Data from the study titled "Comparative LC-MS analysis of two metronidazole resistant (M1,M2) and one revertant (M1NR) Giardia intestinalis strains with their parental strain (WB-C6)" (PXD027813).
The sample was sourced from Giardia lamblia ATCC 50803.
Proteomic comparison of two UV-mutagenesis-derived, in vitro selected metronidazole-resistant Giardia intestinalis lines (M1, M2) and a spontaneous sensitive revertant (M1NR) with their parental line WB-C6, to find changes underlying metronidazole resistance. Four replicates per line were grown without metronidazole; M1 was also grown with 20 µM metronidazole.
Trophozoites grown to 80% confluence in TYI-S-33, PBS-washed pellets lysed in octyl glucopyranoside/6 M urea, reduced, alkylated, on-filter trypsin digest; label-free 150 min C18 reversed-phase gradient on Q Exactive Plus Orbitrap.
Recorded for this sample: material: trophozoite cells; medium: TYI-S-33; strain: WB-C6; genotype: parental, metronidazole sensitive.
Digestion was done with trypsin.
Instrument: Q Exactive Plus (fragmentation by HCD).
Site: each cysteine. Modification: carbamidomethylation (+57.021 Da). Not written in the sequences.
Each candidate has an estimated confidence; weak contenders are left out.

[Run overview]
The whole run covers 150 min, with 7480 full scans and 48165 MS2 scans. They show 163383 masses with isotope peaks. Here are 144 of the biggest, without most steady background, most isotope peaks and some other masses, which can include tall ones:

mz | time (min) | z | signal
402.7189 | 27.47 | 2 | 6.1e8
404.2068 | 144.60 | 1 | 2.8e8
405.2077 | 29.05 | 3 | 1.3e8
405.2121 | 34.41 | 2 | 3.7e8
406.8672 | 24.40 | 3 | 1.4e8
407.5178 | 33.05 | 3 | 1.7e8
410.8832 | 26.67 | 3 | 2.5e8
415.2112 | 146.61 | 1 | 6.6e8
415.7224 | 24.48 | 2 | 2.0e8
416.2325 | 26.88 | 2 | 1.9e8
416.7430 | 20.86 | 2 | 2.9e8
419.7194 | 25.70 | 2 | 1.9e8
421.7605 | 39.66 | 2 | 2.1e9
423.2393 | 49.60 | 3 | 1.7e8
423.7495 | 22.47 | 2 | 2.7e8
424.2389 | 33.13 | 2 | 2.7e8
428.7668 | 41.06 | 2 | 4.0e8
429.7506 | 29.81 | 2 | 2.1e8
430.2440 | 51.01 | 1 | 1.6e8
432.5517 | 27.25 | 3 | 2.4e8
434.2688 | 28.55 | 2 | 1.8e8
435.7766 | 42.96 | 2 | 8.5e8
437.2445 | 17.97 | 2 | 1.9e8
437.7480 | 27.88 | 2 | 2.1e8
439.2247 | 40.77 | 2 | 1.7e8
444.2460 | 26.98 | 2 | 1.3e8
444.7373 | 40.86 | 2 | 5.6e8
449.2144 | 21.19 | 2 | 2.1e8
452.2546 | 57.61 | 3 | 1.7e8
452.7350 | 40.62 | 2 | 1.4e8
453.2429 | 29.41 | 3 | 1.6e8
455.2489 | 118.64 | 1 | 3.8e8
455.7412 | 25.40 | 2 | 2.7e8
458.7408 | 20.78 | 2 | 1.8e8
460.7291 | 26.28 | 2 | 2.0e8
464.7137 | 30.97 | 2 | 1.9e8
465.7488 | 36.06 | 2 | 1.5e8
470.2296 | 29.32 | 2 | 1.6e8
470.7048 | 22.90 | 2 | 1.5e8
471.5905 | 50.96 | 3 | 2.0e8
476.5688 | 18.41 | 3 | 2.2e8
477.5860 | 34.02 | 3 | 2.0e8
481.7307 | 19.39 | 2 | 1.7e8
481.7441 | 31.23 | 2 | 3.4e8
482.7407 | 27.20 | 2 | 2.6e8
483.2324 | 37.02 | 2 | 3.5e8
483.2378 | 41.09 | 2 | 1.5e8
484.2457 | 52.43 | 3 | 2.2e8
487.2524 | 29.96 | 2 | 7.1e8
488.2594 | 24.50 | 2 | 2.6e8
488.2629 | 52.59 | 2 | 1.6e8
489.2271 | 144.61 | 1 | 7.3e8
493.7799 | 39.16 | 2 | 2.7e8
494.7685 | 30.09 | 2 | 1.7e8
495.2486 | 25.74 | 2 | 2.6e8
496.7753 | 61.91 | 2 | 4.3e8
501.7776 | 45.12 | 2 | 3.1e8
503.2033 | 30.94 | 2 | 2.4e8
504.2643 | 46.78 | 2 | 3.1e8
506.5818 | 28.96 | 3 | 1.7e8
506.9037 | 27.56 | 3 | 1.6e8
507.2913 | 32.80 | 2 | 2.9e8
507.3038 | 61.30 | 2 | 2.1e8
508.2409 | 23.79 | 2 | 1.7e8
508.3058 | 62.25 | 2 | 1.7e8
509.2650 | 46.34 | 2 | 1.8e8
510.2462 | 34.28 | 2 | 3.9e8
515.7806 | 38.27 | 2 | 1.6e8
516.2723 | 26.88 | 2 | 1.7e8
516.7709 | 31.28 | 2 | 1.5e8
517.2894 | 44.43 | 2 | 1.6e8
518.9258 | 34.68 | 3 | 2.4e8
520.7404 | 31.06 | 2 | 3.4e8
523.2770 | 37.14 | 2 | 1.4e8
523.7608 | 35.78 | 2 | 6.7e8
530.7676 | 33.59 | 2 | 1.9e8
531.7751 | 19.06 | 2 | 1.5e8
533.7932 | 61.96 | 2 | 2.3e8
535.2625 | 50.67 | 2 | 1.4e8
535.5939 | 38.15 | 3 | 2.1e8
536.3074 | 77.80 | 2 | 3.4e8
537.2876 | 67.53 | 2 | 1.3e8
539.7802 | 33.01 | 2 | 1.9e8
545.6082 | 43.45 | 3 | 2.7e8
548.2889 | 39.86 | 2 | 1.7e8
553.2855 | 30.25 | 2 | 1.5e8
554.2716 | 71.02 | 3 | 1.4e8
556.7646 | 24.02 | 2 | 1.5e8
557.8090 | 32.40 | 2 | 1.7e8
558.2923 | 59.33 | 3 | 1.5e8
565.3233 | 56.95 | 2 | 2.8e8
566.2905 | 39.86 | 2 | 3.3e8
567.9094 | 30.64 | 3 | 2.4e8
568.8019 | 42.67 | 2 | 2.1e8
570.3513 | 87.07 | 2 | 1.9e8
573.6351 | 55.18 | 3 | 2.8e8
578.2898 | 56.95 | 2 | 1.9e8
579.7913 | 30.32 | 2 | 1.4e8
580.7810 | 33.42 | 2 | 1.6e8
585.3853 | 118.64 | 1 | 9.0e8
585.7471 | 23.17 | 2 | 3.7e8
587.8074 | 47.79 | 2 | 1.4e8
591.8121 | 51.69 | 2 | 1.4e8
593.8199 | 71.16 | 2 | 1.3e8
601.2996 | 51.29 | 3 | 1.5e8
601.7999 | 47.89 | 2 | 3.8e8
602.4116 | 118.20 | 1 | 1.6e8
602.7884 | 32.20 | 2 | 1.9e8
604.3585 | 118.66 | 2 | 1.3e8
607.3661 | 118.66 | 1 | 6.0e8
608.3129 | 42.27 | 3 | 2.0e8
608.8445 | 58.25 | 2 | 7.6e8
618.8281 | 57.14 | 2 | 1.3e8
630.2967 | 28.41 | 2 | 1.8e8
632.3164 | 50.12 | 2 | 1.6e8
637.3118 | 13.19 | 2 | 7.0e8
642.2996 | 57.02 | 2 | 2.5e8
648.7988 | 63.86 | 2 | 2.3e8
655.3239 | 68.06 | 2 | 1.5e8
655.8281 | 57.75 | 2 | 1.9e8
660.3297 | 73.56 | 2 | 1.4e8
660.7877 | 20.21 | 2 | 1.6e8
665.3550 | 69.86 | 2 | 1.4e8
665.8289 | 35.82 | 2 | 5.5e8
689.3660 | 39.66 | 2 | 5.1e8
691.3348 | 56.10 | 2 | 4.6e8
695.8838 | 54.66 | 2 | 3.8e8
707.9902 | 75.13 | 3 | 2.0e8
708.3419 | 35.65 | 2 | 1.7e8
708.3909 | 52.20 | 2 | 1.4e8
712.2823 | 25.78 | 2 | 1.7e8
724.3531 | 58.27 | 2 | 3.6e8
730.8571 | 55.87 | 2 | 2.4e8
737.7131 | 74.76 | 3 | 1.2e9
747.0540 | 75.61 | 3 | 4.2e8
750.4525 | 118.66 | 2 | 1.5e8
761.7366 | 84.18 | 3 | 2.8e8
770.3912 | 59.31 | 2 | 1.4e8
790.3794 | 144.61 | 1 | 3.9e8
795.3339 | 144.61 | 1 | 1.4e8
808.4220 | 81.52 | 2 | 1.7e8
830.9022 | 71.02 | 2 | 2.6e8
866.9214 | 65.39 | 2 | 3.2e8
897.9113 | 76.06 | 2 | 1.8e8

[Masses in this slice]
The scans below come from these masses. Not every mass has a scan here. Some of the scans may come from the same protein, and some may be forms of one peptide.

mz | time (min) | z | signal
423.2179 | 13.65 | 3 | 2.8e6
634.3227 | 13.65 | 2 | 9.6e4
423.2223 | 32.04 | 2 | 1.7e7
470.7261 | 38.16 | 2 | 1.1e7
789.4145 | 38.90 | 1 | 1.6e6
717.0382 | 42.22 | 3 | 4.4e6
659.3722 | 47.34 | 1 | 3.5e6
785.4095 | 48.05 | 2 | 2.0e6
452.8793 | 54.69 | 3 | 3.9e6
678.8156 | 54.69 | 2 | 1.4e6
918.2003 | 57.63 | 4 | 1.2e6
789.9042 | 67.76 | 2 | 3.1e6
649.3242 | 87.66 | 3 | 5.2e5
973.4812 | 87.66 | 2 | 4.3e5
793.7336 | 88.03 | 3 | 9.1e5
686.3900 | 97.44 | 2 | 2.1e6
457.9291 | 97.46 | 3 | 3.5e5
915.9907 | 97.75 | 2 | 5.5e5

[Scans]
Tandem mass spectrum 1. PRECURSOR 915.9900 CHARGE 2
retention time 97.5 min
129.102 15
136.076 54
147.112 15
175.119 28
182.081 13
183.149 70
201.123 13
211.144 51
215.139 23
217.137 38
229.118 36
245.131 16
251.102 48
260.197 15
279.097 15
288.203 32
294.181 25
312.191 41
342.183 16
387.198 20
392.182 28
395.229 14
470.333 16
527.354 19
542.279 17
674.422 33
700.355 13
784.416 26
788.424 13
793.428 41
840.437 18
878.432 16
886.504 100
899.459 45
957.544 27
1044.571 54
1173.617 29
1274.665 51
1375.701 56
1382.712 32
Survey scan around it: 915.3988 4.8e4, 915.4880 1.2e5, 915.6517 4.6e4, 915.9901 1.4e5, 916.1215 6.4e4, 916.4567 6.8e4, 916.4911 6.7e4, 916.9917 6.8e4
Assignment: MLPLTTESAPDFGPLLK with an M+1 precursor, high, 99%
Annotated peaks: y8 = 886.50 | internal LP-CO = 183.15 | y13 = 1375.70 | y10 = 1044.57 | y12 = 1274.67 | internal LP = 211.14 | y15++ = 793.43 | internal PLT = 312.19 | a2 = 217.14 | y6 = 674.42 | y11 = 1173.62 | y9 = 957.54 | y15-H2O++ = 784.42 | internal PLT-H2O = 294.18 | internal LT = 215.14 | y5 = 527.35 | internal PLTTE = 542.28 | y4 = 470.33 | b2 = 245.13 | b3 = 342.18 | y1-H2O = 129.10 | y1 = 147.11 | y2 = 260.20

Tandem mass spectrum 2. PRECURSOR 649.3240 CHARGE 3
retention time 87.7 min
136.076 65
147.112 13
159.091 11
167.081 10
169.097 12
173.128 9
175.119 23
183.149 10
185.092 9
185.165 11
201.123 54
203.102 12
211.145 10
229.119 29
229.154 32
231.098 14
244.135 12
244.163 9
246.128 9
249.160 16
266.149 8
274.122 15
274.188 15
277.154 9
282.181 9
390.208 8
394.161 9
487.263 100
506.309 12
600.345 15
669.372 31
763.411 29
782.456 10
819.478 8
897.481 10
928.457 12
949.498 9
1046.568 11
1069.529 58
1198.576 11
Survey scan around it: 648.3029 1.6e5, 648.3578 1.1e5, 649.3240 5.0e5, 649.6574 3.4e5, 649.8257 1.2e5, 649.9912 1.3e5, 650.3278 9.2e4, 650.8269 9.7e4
Assignment: TEYTYELPSVYIPSAGR, high, 99%
Annotated peaks: y5 = 487.26 | immonium Y = 136.08 | y7 = 763.41 | y1 = 175.12 | internal YI-CO = 249.16 | y6 = 600.35 | b2 = 231.10 | a2 = 203.10 | y5++ = 244.14 | y10 = 1046.57 | internal LP = 211.15 | internal LP-CO = 183.15 | internal PS-H2O = 167.08 | internal PS = 185.09 | internal YI = 277.15 | b3 = 394.16 | y4 = 390.21

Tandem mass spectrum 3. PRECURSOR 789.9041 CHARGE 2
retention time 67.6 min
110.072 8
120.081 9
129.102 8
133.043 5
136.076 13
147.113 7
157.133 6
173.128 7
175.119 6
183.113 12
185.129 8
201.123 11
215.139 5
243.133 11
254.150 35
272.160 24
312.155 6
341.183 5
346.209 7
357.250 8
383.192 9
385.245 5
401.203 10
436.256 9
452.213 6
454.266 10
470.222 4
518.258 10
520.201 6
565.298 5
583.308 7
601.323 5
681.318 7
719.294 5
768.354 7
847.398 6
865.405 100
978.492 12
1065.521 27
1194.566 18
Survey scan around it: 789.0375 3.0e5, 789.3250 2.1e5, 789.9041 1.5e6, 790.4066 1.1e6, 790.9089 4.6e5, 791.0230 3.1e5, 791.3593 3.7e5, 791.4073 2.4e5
Assignment: LSALESLPSYGDAQK, high, 99%
Annotated peaks: y8 = 865.41 | b3-H2O = 254.15 | y10 = 1065.52 | b3 = 272.16 | y11 = 1194.57 | immonium Y = 136.08 | b2-H2O = 183.11 | y9 = 978.49 | internal LE = 243.13 | b2 = 201.12 | internal SALE = 401.20 | y5 = 518.26 | y1-H2O = 129.10 | a4 = 357.25 | internal AL = 185.13 | a2 = 173.13 | y3 = 346.21 | y1 = 147.11 | b6-H2O = 583.31 | y6 = 681.32 | y7 = 768.35 | y8-H2O = 847.40 | internal AL-CO = 157.13 | internal PSYGD = 520.20 | internal LE-CO = 215.14 | b6 = 601.32 | b4 = 385.25

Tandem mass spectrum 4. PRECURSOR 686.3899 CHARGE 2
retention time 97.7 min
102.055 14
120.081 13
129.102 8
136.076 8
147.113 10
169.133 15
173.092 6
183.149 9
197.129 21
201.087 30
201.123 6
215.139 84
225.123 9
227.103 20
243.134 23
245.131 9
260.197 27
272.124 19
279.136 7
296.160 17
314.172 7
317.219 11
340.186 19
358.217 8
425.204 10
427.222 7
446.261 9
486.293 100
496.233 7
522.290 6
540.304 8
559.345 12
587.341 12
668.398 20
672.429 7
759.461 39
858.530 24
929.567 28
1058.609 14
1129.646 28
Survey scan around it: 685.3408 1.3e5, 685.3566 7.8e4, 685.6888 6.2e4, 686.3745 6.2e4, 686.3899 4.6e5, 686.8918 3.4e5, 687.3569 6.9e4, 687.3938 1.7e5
Assignment: EIAEAVSLLEGLK, high, 99%
Annotated peaks: a2 = 215.14 | y7 = 759.46 | internal AE = 201.09 | y11 = 1129.65 | y9 = 929.57 | y2 = 260.20 | y8 = 858.53 | b2 = 243.13 | internal AEA = 272.12 | b3-H2O = 296.16 | a1 = 102.06 | y10 = 1058.61 | y5 = 559.35 | y3 = 317.22 | b4-H2O = 425.20 | y1 = 147.11 | y4 = 446.26 | b2-H2O = 225.12 | y1-H2O = 129.10 | y6 = 672.43 | b3 = 314.17 | internal SL = 201.12 | internal AE-CO = 173.09

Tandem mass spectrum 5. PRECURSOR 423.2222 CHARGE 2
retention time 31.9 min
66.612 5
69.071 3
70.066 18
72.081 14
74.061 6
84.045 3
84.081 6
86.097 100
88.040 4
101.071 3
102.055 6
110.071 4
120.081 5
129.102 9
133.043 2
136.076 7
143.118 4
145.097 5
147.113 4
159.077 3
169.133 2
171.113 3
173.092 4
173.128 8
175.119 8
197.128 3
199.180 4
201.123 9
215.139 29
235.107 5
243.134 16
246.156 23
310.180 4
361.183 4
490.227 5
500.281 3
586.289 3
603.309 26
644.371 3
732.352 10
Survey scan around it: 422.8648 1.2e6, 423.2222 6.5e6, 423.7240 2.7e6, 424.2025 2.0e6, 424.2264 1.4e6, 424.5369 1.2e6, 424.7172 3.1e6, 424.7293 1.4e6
Assignment: IELEDAR, high, 99%
Annotated peaks: immonium L/I = 86.10 | a2 = 215.14 | y5 = 603.31 | y2 = 246.16 | b2 = 243.13 | y6 = 732.35 | y1 = 175.12 | immonium E = 102.06 | y4 = 490.23 | y3 = 361.18 | immonium D = 88.04 | immonium E-H2O = 84.05

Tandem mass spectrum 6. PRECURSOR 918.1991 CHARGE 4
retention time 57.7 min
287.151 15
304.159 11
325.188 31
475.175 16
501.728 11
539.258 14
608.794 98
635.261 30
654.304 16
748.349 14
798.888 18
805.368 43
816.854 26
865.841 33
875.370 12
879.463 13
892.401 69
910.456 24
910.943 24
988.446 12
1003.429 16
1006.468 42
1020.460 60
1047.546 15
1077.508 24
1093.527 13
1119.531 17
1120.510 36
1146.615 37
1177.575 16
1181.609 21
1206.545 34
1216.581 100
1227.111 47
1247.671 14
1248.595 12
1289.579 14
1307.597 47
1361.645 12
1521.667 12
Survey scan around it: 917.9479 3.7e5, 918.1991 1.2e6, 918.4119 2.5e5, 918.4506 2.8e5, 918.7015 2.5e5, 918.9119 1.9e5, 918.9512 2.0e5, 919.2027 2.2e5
Assignment: KGTESSDTSIAETPAEEQKPVPAVPVQSGLSDEER with an M+1 precursor, fairly high, 90%
Annotated peaks: y11 = 1216.58 | y11++ = 608.79 | y8 = 892.40 | y9 = 1020.46 | b13 = 1307.60 | b24++ = 1227.11 | y7 = 805.37 | b10 = 1006.47 | b12 = 1206.55 | internal PVQ = 325.19 | y5 = 635.26 | b11 = 1077.51 | y22++ = 1181.61 | y10 = 1119.53 | y9-NH3 = 1003.43 | b23++ = 1177.58 | b13++ = 654.30 | b11++ = 539.26 | y6 = 748.35 | b13-H2O = 1289.58 | b21++ = 1093.53 | b9-H2O = 875.37 | y9-H2O++ = 501.73 | y2 = 304.16

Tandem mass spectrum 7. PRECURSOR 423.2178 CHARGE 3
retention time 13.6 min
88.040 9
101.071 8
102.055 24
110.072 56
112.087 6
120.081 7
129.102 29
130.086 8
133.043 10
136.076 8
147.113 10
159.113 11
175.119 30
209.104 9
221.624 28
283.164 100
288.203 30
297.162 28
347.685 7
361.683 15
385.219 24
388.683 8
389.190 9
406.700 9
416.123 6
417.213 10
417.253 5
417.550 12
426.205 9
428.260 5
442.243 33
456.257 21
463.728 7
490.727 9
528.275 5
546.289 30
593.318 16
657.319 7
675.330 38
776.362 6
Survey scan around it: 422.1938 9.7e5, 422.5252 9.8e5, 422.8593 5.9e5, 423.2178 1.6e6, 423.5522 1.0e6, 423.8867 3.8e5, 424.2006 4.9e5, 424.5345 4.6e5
Assignment: LRDAHEEEIR, high, 99%
Annotated peaks: immonium H = 110.07 | y5 = 675.33 | y2 = 288.20 | y4 = 546.29 | y1 = 175.12 | b5++ = 297.16 | immonium E = 102.06 | b3 = 385.22 | b4 = 456.26 | b5 = 593.32 | b6++ = 361.68 | precursor-H2O+++ isotope = 417.55 | precursor-H2O+++ = 417.21 | immonium D = 88.04 | b8++ = 490.73 | internal AH = 209.10 | y6++ = 406.70 | b7++ = 426.21 | y5-H2O = 657.32 | immonium R-NH3 = 112.09 | a4 = 428.26 | y4-H2O = 528.28

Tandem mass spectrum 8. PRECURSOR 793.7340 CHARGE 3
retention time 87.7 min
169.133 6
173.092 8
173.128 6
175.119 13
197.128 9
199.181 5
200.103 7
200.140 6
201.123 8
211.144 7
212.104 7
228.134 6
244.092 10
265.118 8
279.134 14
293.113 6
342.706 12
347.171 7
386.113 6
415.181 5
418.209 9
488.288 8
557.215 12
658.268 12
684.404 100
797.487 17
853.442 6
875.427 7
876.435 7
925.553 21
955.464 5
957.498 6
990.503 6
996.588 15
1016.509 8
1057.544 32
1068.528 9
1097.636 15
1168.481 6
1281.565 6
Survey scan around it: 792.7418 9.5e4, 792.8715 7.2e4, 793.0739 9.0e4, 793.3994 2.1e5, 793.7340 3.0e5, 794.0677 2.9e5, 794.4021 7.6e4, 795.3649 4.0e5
Assignment: GGEPSETPNPDSITAQLPVLAER with an M+1 precursor, high, 99%
Annotated peaks: y6 = 684.40 | y8 = 925.55 | y7 = 797.49 | y10 = 1097.64 | y9 = 996.59 | y1 = 175.12 | y6++ = 342.71 | b6 = 557.22 | b7 = 658.27 | b3 = 244.09 | internal PV = 197.13 | internal SI = 201.12 | internal TA = 173.09 | y4 = 488.29 | internal PN = 212.10 | internal AQ = 200.10 | internal LP = 211.14 | internal PV-CO = 169.13 | internal SI-CO = 173.13 | b13 = 1281.57 | b12 = 1168.48 | internal PSET = 415.18

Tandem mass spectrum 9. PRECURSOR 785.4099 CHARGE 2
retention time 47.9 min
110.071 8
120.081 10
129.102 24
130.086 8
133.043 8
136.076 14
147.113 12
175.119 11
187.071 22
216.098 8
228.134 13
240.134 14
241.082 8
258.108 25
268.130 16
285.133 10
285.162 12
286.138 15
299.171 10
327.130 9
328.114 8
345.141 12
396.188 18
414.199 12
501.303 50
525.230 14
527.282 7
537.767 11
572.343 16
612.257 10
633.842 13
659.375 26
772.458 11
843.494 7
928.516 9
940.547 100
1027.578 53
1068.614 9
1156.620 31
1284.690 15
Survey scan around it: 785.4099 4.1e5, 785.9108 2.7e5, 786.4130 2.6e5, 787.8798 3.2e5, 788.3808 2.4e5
Assignment: EGVQESPALSAPASVK, high, 99%
Annotated peaks: y10 = 940.55 | y11 = 1027.58 | y5 = 501.30 | y12 = 1156.62 | y7 = 659.38 | internal QE = 258.11 | y1-H2O = 129.10 | b2 = 187.07 | b4-H2O = 396.19 | b3-H2O = 268.13 | y6 = 572.34 | b3 = 286.14 | y13 = 1284.69 | b5-H2O = 525.23 | internal APA = 240.13 | internal VQ = 228.13 | y13-H2O++ = 633.84 | internal QES = 345.14 | y1 = 147.11 | b4 = 414.20 | y8 = 772.46 | b6-H2O = 612.26 | internal QES-H2O = 327.13 | y1-NH3 = 130.09 | y9 = 843.49

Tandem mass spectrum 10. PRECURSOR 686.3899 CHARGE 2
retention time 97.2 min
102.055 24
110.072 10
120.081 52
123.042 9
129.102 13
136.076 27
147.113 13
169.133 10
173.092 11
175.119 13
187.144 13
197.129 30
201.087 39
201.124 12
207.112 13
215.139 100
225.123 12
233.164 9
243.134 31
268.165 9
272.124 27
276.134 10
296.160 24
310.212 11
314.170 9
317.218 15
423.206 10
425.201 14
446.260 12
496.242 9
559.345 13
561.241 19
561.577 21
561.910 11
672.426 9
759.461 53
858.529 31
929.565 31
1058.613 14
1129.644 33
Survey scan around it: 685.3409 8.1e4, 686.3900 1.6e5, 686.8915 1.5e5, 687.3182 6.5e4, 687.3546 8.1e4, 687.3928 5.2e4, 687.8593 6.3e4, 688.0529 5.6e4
Same precursor as scan 4. The peaks in common include that scan's y4, y5, y6, y7, y8, y9, y10 and y11.
Assignment: EIAEAVSLLEGLK, high, 99%
Annotated peaks: a2 = 215.14 | y7 = 759.46 | internal AE = 201.09 | y11 = 1129.64 | y9 = 929.57 | b2 = 243.13 | y8 = 858.53 | internal AEA = 272.12 | a1 = 102.06 | b3-H2O = 296.16 | y3 = 317.22 | b4-H2O = 425.20 | y10 = 1058.61 | y1-H2O = 129.10 | y5 = 559.35 | y1 = 147.11 | b2-H2O = 225.12 | internal SL = 201.12 | y4 = 446.26 | internal AE-CO = 173.09 | y6 = 672.43 | b3 = 314.17 | b5-H2O = 496.24

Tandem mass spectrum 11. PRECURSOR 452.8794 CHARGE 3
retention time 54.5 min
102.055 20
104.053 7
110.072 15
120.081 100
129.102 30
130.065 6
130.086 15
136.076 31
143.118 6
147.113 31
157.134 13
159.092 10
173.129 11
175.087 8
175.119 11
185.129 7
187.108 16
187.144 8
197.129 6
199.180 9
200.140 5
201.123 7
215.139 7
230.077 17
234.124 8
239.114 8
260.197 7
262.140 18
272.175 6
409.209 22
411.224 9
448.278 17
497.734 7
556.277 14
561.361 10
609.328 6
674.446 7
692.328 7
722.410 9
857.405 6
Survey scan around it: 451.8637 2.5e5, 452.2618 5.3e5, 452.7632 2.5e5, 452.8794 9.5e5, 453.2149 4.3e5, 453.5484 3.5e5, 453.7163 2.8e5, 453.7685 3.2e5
Assignment: NFTHATEFFDK, high, 99%
Annotated peaks: immonium F = 120.08 | y1 = 147.11 | y1-H2O = 129.10 | y3 = 409.21 | immonium E = 102.06 | y2 = 262.14 | immonium H = 110.07 | y1-NH3 = 130.09 | y4 = 556.28 | a2 = 234.12 | internal TH = 239.11 | y8++ = 497.73 | y7 = 857.41

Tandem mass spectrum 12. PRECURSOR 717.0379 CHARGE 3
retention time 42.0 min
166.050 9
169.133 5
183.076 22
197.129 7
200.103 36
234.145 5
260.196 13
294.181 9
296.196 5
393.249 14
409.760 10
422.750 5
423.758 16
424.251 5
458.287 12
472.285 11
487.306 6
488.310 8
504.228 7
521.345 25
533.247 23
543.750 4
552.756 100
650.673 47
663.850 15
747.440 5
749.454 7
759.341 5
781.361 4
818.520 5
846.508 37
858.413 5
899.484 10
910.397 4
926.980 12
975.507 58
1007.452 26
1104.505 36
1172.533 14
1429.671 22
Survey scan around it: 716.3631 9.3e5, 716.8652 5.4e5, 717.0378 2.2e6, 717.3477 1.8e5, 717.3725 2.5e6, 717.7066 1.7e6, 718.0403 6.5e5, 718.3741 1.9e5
Assignment: AQPPVVKPEVPPEEETSTSK, fairly high, 90%
Annotated peaks: y10++ = 552.76 | y18++ = 975.51 | y18+++ = 650.67 | y10 = 1104.51 | b2 = 200.10 | y9 = 1007.45 | internal PPVVK = 521.35 | b2-NH3 = 183.08 | y13 = 1429.67 | internal PPVV = 393.25 | y17++ = 926.98 | internal PPV = 294.18 | y9++ = 504.23 | internal PV = 197.13 | internal PV-CO = 169.13 | internal PVV = 296.20 | y2 = 234.15 | y7 = 781.36 | y8 = 910.40 | y10-H2O++ = 543.75
Further peaks fit a co-eluting peptide: RFNDPEVQADLK (2+, m/z 716.36): y2 = 260.20 | b4 = 533.25 | b6 = 759.34 | b7 = 858.41 | y8 = 899.48 | b10 = 1172.53

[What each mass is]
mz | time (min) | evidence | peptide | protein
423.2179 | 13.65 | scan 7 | LRDAHEEEIR | Spindle pole protein (A8BCS1)
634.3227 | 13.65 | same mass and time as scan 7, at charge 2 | LRDAHEEEIR | Spindle pole protein (A8BCS1)
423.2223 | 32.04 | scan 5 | IELEDAR | Spindle pole protein (A8BCS1)
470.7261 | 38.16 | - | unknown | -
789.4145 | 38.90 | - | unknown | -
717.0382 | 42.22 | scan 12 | AQPPVVKPEVPPEEETSTSK | Spindle pole protein (A8BCS1)
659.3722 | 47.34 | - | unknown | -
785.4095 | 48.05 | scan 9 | EGVQESPALSAPASVK | Spindle pole protein (A8BCS1)
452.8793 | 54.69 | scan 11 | NFTHATEFFDK | Spindle pole protein (A8BCS1)
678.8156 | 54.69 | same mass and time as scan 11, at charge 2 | NFTHATEFFDK | Spindle pole protein (A8BCS1)
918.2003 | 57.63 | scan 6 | KGTESSDTSIAETPAEEQKPVPAVPVQSGLSDEER with an M+1 precursor | Spindle pole protein (A8BCS1)
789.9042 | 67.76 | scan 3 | LSALESLPSYGDAQK | Spindle pole protein (A8BCS1)
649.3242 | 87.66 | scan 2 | TEYTYELPSVYIPSAGR | Spindle pole protein (A8BCS1)
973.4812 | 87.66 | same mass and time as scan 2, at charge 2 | TEYTYELPSVYIPSAGR | Spindle pole protein (A8BCS1)
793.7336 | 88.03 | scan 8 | GGEPSETPNPDSITAQLPVLAER with an M+1 precursor | Spindle pole protein (A8BCS1)
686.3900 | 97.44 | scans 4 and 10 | EIAEAVSLLEGLK | Spindle pole protein (A8BCS1)
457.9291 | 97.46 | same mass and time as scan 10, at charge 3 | EIAEAVSLLEGLK | Spindle pole protein (A8BCS1)
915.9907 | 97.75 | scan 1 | MLPLTTESAPDFGPLLK with an M+1 precursor | Spindle pole protein (A8BCS1)

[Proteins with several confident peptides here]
- Scans 1, 2, 3, 4, 5, 6, 7, 8, 9, 10, 11 and 12: 11 peptides of Spindle pole protein (GL50803_007031, A8BCS1). These scans cover residues 215-225, 267-279, 282-296, 333-349, 377-386, 390-416, 452-491, 531-546 and 561-595 of its 995 residues.